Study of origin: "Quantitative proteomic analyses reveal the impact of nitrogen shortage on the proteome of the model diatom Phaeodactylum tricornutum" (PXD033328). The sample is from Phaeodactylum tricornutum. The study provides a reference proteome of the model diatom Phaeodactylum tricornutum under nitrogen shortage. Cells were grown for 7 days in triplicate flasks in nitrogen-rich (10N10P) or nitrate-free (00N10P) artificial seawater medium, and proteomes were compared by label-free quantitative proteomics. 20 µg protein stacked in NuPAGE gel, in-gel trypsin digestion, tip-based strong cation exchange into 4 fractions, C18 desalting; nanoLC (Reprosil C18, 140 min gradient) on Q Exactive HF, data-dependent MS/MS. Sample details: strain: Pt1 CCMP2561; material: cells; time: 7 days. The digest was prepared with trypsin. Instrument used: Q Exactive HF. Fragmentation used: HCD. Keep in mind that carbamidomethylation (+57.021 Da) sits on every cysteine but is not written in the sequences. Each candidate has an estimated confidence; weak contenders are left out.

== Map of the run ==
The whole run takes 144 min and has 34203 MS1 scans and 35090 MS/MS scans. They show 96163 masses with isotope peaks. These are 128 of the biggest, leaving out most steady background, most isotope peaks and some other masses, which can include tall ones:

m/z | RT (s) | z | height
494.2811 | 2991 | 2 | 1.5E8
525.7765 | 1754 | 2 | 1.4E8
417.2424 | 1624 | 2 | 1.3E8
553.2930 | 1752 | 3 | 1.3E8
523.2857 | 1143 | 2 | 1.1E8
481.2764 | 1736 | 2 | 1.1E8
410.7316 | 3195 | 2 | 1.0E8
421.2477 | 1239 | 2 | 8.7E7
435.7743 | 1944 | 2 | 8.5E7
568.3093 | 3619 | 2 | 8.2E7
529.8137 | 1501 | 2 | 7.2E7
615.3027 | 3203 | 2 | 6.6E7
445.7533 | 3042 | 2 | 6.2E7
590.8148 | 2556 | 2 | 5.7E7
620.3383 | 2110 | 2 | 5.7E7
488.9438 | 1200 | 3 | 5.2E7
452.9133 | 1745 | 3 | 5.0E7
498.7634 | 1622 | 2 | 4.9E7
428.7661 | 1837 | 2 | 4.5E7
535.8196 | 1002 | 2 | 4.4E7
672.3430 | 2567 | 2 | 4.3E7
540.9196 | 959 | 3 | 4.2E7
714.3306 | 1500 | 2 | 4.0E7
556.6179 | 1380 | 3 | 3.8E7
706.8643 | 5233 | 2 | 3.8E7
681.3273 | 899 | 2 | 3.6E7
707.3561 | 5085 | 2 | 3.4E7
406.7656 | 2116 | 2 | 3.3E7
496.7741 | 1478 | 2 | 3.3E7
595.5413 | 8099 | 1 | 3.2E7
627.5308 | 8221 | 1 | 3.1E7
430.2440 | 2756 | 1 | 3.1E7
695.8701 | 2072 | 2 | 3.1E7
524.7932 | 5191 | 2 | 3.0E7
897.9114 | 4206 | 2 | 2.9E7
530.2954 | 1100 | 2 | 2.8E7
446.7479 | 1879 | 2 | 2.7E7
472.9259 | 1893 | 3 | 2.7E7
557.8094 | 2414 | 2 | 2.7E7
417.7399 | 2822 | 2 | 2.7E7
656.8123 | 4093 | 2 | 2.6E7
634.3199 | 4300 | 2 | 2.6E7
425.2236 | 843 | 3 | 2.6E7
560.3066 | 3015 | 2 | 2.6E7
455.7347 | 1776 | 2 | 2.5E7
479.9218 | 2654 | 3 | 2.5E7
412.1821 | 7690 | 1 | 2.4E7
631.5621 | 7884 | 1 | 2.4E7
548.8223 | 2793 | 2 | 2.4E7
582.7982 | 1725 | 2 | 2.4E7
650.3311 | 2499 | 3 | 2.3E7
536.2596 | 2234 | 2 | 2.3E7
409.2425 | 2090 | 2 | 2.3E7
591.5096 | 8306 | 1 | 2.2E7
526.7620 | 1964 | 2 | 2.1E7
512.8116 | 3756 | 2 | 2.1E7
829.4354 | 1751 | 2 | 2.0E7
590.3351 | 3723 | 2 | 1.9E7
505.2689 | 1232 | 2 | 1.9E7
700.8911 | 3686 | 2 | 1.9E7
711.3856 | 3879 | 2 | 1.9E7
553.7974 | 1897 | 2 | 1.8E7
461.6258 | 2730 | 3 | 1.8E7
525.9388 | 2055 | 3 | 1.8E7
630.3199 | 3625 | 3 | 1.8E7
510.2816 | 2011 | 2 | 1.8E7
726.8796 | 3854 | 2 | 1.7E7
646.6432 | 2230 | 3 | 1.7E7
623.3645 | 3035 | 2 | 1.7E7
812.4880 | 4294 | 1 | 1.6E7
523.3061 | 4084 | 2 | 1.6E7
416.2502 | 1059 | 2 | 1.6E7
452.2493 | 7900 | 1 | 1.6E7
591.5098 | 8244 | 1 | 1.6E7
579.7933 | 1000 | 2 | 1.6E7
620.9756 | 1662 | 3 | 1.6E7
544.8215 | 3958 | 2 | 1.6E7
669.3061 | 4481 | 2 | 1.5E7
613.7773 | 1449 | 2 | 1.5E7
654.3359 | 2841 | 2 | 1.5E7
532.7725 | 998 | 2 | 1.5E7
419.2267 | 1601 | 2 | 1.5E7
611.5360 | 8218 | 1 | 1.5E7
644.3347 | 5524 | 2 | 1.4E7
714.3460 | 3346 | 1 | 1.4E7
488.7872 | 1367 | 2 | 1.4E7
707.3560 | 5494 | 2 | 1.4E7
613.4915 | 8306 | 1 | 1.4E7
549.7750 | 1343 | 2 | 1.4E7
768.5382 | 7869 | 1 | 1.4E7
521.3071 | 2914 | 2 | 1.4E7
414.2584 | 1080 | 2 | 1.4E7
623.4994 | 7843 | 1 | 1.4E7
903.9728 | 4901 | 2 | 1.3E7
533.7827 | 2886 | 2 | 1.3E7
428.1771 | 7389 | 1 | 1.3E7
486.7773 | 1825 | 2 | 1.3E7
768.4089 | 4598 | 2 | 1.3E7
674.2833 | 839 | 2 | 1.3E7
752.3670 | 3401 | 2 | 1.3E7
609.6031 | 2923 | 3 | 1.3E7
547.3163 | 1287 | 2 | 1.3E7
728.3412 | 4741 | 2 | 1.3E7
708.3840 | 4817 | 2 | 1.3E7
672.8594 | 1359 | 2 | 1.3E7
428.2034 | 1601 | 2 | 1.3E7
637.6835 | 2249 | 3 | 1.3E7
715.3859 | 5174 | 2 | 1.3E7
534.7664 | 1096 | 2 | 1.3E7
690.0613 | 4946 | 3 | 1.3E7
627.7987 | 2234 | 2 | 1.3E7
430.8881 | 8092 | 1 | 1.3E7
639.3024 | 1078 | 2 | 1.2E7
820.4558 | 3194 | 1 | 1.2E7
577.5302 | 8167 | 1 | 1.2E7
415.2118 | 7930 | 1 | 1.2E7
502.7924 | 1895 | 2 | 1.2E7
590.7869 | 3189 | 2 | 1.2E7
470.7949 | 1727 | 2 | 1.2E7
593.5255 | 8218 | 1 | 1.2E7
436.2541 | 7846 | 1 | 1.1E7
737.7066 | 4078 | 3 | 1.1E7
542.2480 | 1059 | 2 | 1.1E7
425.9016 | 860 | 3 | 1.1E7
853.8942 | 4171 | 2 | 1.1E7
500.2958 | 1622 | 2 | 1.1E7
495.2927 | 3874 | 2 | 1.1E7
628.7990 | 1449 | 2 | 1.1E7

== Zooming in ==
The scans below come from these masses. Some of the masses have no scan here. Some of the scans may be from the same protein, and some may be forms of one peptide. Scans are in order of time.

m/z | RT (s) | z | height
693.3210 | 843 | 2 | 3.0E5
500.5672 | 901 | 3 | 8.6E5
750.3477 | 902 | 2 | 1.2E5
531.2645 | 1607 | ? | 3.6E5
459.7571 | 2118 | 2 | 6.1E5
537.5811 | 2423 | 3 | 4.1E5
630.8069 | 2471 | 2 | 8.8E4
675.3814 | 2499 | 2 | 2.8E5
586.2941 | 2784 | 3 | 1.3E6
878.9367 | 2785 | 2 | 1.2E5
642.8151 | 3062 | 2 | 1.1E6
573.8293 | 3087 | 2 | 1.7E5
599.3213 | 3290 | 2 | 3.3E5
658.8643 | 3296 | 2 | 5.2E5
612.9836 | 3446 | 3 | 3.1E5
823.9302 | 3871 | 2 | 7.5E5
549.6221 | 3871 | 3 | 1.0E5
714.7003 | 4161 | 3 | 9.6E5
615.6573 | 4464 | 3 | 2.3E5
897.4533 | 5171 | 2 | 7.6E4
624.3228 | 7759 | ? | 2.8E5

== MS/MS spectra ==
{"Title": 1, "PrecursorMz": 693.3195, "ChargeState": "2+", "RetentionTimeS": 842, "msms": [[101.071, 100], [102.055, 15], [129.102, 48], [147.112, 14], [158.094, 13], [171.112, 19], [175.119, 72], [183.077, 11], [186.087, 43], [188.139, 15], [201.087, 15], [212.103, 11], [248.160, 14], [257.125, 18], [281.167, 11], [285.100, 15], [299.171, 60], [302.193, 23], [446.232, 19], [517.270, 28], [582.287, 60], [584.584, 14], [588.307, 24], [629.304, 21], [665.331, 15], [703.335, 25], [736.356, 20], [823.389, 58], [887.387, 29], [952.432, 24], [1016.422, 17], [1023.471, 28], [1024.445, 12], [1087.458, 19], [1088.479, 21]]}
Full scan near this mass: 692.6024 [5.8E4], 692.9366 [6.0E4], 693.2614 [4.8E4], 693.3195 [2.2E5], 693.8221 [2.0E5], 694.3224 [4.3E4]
Possible peptides: {"LGQAESAM[Oxidation]GNYTK": "high"}
From: Activator of Hsp90 ATPase AHSA1-like N-terminal domain-containing protein (PHATRDRAFT_47589, B7G468)
Identified fragments:
immonium Q: 101.071
immonium E: 102.055
y1-H2O: 129.102
y1: 147.112
b2: 171.112
y2: 248.160
int(GQA): 257.125
b3: 299.171
y5: 582.287
y7-CH4SO: 736.356
y8-CH4SO: 823.389
y8: 887.387
y9-CH4SO: 952.432
y9: 1016.422
y10-CH4SO: 1023.471
y10: 1087.458

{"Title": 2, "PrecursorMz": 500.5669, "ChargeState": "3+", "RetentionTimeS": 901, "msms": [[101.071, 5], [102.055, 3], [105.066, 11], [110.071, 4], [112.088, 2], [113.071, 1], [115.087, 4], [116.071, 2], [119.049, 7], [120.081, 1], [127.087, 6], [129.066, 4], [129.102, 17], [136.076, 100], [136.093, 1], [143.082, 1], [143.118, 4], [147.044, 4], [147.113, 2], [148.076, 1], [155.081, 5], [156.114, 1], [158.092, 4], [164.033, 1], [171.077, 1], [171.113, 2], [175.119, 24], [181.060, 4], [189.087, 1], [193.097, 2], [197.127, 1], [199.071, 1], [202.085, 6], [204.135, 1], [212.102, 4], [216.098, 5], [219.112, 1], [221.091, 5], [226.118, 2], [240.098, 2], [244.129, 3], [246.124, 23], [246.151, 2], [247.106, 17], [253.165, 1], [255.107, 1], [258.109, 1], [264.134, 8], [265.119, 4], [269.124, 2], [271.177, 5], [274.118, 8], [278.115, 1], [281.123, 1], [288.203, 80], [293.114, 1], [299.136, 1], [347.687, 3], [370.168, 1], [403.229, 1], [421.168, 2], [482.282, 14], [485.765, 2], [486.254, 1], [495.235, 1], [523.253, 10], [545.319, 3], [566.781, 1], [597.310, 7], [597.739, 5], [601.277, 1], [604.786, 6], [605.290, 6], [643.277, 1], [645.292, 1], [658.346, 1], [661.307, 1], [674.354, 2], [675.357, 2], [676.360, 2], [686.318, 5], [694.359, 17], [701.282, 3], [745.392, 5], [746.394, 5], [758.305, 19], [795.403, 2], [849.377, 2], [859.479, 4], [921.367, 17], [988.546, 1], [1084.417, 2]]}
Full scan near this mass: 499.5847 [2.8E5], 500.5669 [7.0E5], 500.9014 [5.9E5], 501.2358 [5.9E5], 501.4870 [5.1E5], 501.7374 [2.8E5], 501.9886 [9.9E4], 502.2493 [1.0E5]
Possible peptides: {"QYYGGNREEDIR": "high"}
From: 2-oxoglutarate dehydrogenase, mitochondrial (OGD1, B7G4T8)
Identified fragments:
a1: 101.071
immonium E: 102.055
immonium R-NH3: 112.088
immonium Y: 136.076
y2-NH3(2+): 136.093
y1-NH3: 158.092
y1: 175.119
int(YG-CO): 193.097
int(YG): 221.091
a2: 264.134
y2-NH3: 271.177
b2-H2O: 274.118
int(YGG): 278.115
y2: 288.203
y3: 403.229
y9(2+): 523.253
b10-H2O(2+): 597.739
y10(2+): 604.786
y10(2+) 13C: 605.290
y11(2+): 686.318

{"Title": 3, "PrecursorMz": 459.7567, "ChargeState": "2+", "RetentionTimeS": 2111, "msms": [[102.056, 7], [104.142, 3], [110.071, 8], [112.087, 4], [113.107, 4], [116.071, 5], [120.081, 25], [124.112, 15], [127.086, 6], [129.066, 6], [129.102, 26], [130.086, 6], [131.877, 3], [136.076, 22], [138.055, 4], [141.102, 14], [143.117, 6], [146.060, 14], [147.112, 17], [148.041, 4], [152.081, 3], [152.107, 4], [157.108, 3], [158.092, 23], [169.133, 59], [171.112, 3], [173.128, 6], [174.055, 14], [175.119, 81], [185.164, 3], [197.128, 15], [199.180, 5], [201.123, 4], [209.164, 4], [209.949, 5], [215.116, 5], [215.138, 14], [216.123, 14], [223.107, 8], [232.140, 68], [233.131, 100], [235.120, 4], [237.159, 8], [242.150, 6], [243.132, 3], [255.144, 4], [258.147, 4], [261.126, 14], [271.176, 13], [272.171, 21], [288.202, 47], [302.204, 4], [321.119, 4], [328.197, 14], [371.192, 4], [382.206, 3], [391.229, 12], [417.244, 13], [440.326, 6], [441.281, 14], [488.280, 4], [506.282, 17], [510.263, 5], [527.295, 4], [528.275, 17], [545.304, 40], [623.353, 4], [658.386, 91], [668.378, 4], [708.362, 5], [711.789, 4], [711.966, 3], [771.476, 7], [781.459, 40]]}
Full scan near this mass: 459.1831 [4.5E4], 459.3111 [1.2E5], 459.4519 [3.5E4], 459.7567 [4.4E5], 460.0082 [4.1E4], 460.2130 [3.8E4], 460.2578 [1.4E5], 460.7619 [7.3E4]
Possible peptides: {"M[Oxidation]ILQELR": "high"}
From: 2-oxoglutarate dehydrogenase, mitochondrial (OGD1, B7G4T8)
Identified fragments:
immonium E: 102.056
immonium R-NH3: 112.087
y1-H2O: 157.108
y1-NH3: 158.092
y1: 175.119
b2-CH4SO: 197.128
int(EL-CO): 215.138
a2: 233.131
int(LQ): 242.150
int(EL): 243.132
b2: 261.126
y2-NH3: 271.176
y2: 288.202
int(LQE): 371.192
y3: 417.244
y4-H2O: 527.295
y4-NH3: 528.275
y4: 545.304
y5: 658.386
y6: 771.476

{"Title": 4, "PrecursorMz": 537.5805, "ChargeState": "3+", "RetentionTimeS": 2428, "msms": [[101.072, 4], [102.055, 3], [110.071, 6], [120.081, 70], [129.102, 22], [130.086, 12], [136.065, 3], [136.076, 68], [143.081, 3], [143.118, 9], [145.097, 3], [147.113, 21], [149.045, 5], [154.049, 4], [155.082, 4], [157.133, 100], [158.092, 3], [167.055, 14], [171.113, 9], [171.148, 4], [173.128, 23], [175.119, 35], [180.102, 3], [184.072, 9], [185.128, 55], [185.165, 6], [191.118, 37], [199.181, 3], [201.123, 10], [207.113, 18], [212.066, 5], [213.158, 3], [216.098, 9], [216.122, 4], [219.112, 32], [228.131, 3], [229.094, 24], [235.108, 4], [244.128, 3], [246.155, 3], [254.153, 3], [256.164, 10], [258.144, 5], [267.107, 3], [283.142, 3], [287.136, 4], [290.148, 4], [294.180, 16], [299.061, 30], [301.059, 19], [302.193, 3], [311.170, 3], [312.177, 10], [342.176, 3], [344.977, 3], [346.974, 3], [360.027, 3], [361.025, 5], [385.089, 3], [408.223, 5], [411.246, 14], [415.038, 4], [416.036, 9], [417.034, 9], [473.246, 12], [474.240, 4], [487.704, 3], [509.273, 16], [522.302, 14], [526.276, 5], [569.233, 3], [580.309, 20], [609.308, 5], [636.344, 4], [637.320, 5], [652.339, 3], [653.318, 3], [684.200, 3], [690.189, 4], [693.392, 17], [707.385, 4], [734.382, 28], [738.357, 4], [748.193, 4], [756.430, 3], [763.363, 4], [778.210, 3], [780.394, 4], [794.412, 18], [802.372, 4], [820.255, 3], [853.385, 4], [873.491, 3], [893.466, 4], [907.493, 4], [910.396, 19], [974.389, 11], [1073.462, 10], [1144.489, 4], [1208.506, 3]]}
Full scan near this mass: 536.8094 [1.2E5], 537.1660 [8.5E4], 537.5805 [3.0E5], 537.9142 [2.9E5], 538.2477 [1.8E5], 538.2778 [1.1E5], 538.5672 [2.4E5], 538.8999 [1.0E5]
Possible peptides: {"ALAFAYGDEM[Oxidation]DVHR": "high"}
From: aspartate transaminase (AAT_1, B7G9Y7)
Identified fragments:
immonium E: 102.055
immonium H: 110.071
immonium F: 120.081
immonium Y: 136.076
a2: 157.133
y1-NH3: 158.092
y1: 175.119
b2: 185.128
b3: 256.164
int(AFA): 290.148
y2: 312.177
y3: 411.246
y8(2+): 487.704
y4: 526.276
y9(2+): 569.233
y5-CH4SO: 609.308
y6-CH4SO: 738.357
y8-CH4SO: 910.396
y8: 974.389
y9-CH4SO: 1073.462
y10: 1208.506

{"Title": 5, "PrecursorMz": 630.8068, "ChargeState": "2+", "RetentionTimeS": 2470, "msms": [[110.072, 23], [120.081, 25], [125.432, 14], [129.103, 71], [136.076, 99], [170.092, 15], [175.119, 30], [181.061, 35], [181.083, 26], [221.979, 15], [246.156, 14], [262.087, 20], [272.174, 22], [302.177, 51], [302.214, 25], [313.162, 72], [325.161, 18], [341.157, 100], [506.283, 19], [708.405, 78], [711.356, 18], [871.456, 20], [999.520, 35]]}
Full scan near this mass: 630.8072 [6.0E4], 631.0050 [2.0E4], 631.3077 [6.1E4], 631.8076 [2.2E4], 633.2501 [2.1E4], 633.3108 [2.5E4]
Possible peptides: {"NM[Oxidation]GAYSYVLAR": "high"}
From: 2-oxoglutarate dehydrogenase, mitochondrial (OGD1, B7G4T8)
Identified fragments:
immonium Y: 136.076
y1: 175.119
y2: 246.156
b2: 262.087
y6: 708.405
y7: 871.456
y9: 999.520

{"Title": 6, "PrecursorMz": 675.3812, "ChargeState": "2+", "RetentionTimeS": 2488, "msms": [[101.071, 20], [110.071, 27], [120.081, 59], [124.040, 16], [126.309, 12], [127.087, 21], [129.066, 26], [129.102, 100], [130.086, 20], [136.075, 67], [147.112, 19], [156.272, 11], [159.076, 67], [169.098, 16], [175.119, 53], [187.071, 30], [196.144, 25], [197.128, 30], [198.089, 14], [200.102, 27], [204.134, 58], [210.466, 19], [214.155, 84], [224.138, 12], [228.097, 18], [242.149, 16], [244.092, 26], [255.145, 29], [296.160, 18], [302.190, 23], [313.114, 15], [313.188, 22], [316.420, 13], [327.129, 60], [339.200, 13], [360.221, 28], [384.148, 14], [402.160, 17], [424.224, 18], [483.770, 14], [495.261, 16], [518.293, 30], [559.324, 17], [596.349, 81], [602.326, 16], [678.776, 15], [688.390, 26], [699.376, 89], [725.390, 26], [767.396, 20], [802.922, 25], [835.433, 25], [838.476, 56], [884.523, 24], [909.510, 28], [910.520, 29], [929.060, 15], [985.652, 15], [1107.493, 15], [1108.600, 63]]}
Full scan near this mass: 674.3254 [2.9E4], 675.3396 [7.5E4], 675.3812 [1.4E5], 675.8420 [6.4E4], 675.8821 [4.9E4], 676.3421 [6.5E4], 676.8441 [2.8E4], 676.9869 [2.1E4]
Possible peptides: {"QIAQALEGPVAPR": "high"}
From: Small ribosomal subunit protein mS29 (PTTT1_LOCUS7219, A0A8J9WZL6)
Identified fragments:
a1: 101.071
y1: 175.119
a2: 214.155
b2-H2O: 224.138
b2: 242.149
y2-NH3: 255.145
b3-NH3: 296.160
b3: 313.188
y6: 596.349
y7: 725.390
y8: 838.476
y9: 909.510
y9 13C: 910.520
y11: 1108.600

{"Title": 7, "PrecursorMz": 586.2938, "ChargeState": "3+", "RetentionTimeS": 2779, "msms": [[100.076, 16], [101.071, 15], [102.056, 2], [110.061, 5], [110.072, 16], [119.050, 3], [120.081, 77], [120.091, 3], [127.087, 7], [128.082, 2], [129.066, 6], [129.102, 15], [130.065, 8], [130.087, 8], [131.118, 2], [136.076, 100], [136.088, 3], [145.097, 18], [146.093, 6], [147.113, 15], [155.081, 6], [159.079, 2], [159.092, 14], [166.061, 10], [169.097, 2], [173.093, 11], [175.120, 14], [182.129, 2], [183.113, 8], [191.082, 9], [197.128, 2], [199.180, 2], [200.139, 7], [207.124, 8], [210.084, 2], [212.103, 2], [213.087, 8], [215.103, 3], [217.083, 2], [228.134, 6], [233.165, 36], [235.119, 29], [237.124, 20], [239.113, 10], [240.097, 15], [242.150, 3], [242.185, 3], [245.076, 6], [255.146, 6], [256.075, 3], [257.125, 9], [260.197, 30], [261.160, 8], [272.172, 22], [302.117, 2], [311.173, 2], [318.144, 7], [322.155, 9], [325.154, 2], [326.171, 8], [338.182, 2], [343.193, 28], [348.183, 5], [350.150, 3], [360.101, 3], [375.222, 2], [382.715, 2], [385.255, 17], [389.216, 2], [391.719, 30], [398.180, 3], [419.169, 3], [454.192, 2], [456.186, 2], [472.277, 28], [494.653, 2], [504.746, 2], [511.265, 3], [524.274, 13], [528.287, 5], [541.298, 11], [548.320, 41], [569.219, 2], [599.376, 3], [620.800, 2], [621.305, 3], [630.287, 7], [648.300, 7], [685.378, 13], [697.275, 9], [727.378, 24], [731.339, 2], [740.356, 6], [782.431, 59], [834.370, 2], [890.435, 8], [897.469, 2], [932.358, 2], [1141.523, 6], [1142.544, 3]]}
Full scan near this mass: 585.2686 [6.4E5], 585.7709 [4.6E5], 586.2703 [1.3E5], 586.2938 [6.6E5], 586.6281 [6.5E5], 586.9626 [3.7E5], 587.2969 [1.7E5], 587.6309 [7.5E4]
Possible peptides: {"FLQQVDEDPHYIPR": "high"}
From: 2-oxoglutarate dehydrogenase, mitochondrial (OGD1, B7G4T8)
Identified fragments:
immonium Q: 101.071
immonium E: 102.056
immonium H: 110.072
immonium F: 120.081
immonium Y: 136.076
y1: 175.120
int(QV-CO): 200.139
int(PH-CO): 207.124
int(DP): 213.087
int(VD): 215.103
int(DE-CO): 217.083
int(QV): 228.134
a2: 233.165
int(PH): 235.119
int(LQ): 242.150
int(DE): 245.076
y2-NH3: 255.146
int(QQ): 257.125
b2: 261.160
y2: 272.172
y5(2+): 343.193
int(DED): 360.101
y3: 385.255
b3: 389.216
y6(2+): 391.719
int(PHY): 398.180
y8-H2O(2+): 504.746
int(PHYI): 511.265
y4: 548.320
y10(2+): 620.800
y10(2+) 13C: 621.305
y5: 685.378
y6: 782.431
y9: 1141.523

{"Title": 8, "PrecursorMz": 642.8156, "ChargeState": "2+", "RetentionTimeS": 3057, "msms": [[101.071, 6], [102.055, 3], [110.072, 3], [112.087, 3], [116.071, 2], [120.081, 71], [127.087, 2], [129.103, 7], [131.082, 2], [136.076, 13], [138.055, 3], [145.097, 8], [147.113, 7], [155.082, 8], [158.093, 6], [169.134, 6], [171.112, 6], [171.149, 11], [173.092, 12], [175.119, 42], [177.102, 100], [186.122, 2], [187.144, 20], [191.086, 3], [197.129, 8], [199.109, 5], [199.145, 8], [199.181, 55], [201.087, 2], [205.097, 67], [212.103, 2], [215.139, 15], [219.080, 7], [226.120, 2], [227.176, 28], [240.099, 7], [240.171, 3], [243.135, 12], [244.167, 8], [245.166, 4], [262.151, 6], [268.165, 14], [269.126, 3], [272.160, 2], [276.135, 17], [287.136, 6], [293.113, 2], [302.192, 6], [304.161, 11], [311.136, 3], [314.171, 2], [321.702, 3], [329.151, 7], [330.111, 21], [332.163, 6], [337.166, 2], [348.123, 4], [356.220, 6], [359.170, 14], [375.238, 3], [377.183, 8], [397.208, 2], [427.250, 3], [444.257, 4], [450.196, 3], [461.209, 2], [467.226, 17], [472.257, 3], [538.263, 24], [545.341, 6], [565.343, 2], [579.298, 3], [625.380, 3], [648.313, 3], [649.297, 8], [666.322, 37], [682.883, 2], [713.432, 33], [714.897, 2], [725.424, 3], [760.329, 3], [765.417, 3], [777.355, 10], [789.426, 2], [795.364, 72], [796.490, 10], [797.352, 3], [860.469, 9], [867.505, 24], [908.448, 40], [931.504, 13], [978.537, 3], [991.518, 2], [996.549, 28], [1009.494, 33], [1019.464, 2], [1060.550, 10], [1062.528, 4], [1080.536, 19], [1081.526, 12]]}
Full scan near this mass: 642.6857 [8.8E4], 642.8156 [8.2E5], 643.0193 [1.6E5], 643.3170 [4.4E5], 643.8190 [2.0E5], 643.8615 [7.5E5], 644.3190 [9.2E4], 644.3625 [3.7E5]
Possible peptides: {"GFATLEQAYER": "high"}
From: Uncharacterized protein (PHATRDRAFT_42891, B7FPY0)
Identified fragments:
immonium Q: 101.071
immonium E: 102.055
immonium R-NH3: 112.087
immonium F: 120.081
immonium Y: 136.076
int(AT-CO): 145.097
int(AT-H2O): 155.082
y1-NH3: 158.093
int(AT): 173.092
y1: 175.119
a2: 177.102
int(TL-CO): 187.144
int(TL-H2O): 197.129
b2: 205.097
int(TL): 215.139
int(LE): 243.135
b3: 276.135
y2-NH3: 287.136
int(YE): 293.113
y2: 304.161
b4-H2O: 359.170
b4: 377.183
y3-NH3: 450.196
y3: 467.226
b5-H2O: 472.257
y4: 538.263
y5-H2O: 648.313
y5-NH3: 649.297
y5: 666.322
y6-H2O: 777.355
y6: 795.364
y7: 908.448
y8: 1009.494
y9-H2O: 1062.528
y9: 1080.536

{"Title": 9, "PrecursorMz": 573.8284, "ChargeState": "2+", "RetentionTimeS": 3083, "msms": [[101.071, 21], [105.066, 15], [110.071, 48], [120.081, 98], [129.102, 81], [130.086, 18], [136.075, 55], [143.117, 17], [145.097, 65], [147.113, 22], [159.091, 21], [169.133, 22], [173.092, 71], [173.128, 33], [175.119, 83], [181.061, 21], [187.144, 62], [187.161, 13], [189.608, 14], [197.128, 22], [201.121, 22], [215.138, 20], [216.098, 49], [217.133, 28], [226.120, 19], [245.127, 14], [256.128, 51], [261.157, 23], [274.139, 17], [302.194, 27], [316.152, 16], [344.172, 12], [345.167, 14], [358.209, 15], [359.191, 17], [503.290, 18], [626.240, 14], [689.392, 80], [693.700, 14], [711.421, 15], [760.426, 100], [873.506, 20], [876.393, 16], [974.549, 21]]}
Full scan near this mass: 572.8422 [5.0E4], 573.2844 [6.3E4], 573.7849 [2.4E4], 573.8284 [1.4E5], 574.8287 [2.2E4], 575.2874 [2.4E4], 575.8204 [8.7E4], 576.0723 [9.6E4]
Possible peptides: {"TATLASVVASAR": "high"}
From: Small ribosomal subunit protein mS29 (PTTT1_LOCUS7219, A0A8J9WZL6)
Identified fragments:
a2: 145.097
b2: 173.092
y1: 175.119
b3-H2O: 256.128
b3: 274.139
y5: 503.290
y7: 689.392
y8: 760.426
y9: 873.506
y10: 974.549

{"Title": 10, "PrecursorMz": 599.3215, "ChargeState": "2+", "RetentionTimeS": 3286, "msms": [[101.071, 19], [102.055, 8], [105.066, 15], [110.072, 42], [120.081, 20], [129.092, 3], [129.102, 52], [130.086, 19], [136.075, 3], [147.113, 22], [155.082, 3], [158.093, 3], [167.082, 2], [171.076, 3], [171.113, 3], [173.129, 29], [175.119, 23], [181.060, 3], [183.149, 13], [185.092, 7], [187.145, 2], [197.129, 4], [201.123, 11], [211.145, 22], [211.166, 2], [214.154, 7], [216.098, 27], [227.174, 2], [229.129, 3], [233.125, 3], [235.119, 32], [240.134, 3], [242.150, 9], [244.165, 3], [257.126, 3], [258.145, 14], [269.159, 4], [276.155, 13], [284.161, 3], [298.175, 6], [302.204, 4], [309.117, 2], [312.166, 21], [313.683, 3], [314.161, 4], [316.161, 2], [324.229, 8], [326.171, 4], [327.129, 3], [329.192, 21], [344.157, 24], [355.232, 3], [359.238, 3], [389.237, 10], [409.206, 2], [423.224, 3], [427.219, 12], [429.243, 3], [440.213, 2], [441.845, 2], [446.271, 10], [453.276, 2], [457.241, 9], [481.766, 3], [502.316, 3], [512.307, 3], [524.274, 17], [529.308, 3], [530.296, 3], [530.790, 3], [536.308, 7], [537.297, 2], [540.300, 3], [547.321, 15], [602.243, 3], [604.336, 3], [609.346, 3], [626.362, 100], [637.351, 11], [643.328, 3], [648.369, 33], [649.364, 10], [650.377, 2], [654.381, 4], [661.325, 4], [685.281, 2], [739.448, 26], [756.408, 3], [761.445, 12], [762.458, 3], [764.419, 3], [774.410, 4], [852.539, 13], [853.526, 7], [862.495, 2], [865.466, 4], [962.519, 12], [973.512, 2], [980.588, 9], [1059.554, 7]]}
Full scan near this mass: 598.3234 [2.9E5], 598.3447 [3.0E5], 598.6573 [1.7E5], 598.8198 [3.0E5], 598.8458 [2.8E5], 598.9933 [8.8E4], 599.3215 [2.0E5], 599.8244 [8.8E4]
Possible peptides: {"HPPTLDIFEK at M+1": "high"}
From: 2-oxoglutarate dehydrogenase, mitochondrial (OGD1, B7G4T8)
Identified fragments:
immonium E: 102.055
immonium H: 110.072
immonium F: 120.081
y1-H2O: 129.102
y1-NH3: 130.086
y1: 147.113
b2: 235.119
y2-H2O: 258.145
y2: 276.155
b3-H2O: 314.161
y5(2+): 326.171
y3: 423.224
int(PTLD): 427.219
y8(2+): 481.766
int(PPTLD): 524.274
y4: 536.308
int(PTLDI): 540.300
int(PPTLDI): 637.351
b6: 661.325
b7-H2O: 756.408
y6: 764.419
b7: 774.410
y7: 865.466
y8: 962.519

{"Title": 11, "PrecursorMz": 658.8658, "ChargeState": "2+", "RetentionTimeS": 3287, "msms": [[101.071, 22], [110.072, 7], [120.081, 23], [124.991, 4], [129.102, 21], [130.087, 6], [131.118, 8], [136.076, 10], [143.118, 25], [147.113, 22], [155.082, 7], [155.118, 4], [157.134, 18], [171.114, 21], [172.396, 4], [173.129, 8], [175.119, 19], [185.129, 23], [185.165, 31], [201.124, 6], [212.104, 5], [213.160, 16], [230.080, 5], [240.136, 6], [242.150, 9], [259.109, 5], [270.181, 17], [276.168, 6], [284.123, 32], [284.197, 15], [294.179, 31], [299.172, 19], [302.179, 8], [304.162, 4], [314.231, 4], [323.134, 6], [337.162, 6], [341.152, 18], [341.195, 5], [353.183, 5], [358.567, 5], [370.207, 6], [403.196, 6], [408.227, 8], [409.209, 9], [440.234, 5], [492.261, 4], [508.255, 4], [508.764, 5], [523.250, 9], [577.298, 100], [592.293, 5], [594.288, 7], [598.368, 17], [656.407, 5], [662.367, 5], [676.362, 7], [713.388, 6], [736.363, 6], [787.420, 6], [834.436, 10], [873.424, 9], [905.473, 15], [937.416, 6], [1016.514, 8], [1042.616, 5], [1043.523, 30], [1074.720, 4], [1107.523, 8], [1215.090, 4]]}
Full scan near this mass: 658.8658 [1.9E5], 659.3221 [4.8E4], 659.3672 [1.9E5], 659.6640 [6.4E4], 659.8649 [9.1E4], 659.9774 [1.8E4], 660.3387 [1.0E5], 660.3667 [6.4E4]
Possible peptides: {"IGIQAGTVPADFK": "high"}
From: 2-oxoglutarate dehydrogenase, mitochondrial (OGD1, B7G4T8)
Identified fragments:
immonium Q: 101.071
immonium F: 120.081
y1-H2O: 129.102
y1-NH3: 130.087
a2: 143.118
y1: 147.113
b2: 171.114
int(PAD): 284.123
b3: 284.197
y2: 294.179
int(GIQ): 299.172
int(GIQA): 370.207
y3: 409.209
y10-NH3(2+): 508.764
y5: 577.298
y6: 676.362
y8: 834.436
y9: 905.473
y10-NH3: 1016.514

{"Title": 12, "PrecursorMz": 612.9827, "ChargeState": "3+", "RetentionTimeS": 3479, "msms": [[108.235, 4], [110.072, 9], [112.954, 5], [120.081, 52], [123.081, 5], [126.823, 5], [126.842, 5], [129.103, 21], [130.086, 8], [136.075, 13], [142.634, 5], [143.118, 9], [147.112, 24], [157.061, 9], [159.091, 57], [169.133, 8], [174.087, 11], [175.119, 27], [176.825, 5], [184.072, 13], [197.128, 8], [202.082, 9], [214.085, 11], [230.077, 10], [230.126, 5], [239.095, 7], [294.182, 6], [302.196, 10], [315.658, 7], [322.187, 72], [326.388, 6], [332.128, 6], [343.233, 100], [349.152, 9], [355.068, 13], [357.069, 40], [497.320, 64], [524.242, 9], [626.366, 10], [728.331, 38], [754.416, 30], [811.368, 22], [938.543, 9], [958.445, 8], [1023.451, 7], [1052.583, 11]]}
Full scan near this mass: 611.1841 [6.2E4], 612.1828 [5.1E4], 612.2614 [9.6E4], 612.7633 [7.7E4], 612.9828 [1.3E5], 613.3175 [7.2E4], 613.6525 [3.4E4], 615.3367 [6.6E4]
Possible peptides: {"NDWAGIQNALQEPPKR": "fairly high"}
From: Uncharacterized protein (PHATRDRAFT_42891, B7FPY0)
Identified fragments:
immonium W: 159.091
y1: 175.119
a2: 202.082
b2: 230.077
y4: 497.320
y5: 626.366
y6: 754.416
y8: 938.543
y9: 1052.583

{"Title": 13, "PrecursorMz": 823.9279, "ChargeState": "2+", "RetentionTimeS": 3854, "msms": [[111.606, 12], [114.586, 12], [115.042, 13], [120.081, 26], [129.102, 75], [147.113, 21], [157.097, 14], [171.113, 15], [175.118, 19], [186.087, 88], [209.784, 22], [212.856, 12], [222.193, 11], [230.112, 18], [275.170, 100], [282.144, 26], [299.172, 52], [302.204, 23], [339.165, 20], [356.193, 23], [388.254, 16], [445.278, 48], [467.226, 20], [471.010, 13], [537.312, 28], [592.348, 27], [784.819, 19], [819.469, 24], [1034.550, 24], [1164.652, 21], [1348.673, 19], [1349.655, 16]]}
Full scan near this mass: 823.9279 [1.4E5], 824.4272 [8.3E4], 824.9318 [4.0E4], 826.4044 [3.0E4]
Possible peptides: {"QGLGQESQGGIFGIGAK": "high"}
From: Uncharacterized protein (PHATRDRAFT_42891, B7FPY0)
Identified fragments:
immonium F: 120.081
y1-H2O: 129.102
y1: 147.113
int(GL): 171.113
b2: 186.087
y3: 275.170
b3-NH3: 282.144
b3: 299.172
b4-NH3: 339.165
b4: 356.193
y4: 388.254
y5: 445.278
b5-NH3: 467.226
y6: 592.348
y9: 819.469
y11: 1034.550
y14: 1348.673

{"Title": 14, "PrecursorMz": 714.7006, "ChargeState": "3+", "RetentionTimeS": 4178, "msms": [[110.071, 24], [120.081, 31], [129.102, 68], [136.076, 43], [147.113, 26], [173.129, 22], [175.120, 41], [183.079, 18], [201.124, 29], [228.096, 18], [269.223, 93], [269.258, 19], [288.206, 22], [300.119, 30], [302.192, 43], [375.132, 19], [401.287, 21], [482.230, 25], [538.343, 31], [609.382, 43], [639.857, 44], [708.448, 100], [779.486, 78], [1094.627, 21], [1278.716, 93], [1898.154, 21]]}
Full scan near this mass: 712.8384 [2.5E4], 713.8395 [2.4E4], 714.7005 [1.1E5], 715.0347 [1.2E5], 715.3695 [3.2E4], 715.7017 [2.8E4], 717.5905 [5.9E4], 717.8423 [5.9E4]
Possible peptides: {"ASSM[Oxidation]SIEAAPSDSLAVAHLIR": "fairly high"}
From: 2-oxoglutarate dehydrogenase, mitochondrial (OGD1, B7G4T8)
Identified fragments:
immonium H: 110.071
int(SI-CO): 173.129
y1: 175.120
int(SI): 201.124
b3-H2O: 228.096
y2: 288.206
int(PSD): 300.119
b4-H2O: 375.132
y3: 401.287
y4: 538.343
y5: 609.382
y12(2+): 639.857
y6: 708.448
y7: 779.486
y10: 1094.627
y12: 1278.716

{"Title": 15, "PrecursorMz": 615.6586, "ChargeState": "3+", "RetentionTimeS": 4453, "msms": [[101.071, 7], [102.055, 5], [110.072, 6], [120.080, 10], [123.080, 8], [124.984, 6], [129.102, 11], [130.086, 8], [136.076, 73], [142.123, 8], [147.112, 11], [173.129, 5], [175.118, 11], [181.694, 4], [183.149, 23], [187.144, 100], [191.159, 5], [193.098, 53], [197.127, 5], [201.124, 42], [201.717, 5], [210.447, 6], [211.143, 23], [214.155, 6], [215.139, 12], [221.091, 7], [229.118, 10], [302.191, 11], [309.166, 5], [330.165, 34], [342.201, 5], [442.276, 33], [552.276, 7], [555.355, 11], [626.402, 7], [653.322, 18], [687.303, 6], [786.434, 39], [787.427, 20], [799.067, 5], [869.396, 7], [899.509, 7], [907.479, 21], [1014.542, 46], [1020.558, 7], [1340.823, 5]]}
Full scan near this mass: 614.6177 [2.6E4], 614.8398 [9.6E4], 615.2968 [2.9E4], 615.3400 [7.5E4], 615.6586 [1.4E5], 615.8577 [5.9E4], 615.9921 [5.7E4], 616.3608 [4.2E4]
Possible peptides: none found
Part of the spectrum fits: TIDICAIGPLR, charge 2, m/z 614.84; its peaks: y1 175.118, b2 215.139, b3 330.165, y4 442.276, y6 626.402, y7 786.434, y8 899.509, y9 1014.542

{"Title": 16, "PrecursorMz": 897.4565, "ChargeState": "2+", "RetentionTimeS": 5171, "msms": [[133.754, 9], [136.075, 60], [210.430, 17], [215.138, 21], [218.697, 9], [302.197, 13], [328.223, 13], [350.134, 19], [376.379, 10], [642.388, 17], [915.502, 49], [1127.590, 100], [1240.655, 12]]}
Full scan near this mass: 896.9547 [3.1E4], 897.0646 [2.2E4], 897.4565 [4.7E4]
Possible peptides: {"TTYADLPDWSPALVSR at M+2": "fairly high"}
From: Small ribosomal subunit protein mS29 (PTTT1_LOCUS7219, A0A8J9WZL6)
Identified fragments:
immonium Y: 136.075
int(YAD): 350.134
y6: 642.388
y8: 915.502
y10: 1127.590
y11: 1240.655

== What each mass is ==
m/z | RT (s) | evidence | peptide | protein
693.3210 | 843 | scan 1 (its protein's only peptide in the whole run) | LGQAESAM[Oxidation]GNYTK | Activator of Hsp90 ATPase AHSA1-like N-terminal domain-containing protein (B7G468) (rests on one peptide)
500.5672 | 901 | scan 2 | QYYGGNREEDIR | OGD1
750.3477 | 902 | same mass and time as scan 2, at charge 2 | QYYGGNREEDIR | OGD1
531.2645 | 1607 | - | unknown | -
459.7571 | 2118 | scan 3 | M[Oxidation]ILQELR | OGD1
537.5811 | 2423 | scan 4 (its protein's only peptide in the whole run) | ALAFAYGDEM[Oxidation]DVHR | aspartate transaminase (B7G9Y7) (rests on one peptide)
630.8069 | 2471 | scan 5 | NM[Oxidation]GAYSYVLAR | OGD1
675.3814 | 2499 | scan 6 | QIAQALEGPVAPR | Small ribosomal subunit protein mS29 (A0A8J9WZL6)
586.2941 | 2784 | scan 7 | FLQQVDEDPHYIPR | OGD1
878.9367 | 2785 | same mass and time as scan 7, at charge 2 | FLQQVDEDPHYIPR | OGD1
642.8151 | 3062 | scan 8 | GFATLEQAYER | Uncharacterized protein (B7FPY0)
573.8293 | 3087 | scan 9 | TATLASVVASAR | Small ribosomal subunit protein mS29 (A0A8J9WZL6)
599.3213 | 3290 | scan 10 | HPPTLDIFEK at M+1 | OGD1
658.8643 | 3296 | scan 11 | IGIQAGTVPADFK | OGD1
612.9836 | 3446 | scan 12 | NDWAGIQNALQEPPKR | Uncharacterized protein (B7FPY0)
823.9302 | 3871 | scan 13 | QGLGQESQGGIFGIGAK | Uncharacterized protein (B7FPY0)
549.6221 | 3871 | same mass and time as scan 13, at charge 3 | QGLGQESQGGIFGIGAK | Uncharacterized protein (B7FPY0)
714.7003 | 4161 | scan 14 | ASSM[Oxidation]SIEAAPSDSLAVAHLIR | OGD1
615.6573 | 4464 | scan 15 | unknown | -
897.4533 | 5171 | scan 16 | TTYADLPDWSPALVSR at M+2 | Small ribosomal subunit protein mS29 (A0A8J9WZL6)
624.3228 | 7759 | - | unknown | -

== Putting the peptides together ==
- Scans 2, 3, 5, 7, 10, 11 and 14: 7 peptides of 2-oxoglutarate dehydrogenase, mitochondrial (OGD1, B7G4T8). These scans cover residues 122-142, 230-236, 427-438, 570-579, 650-662, 845-858 and 1007-1017 of its 1073 residues.
- Scans 6, 9 and 16: 3 peptides of Small ribosomal subunit protein mS29 (PTTT1_LOCUS7219, A0A8J9WZL6). These scans cover residues 86-101, 318-330 and 342-353 of its 631 residues.
- Scans 8, 12 and 13: 3 peptides of Uncharacterized protein (PHATRDRAFT_42891, B7FPY0). These scans cover residues 89-99, 122-137 and 207-223 of its 267 residues.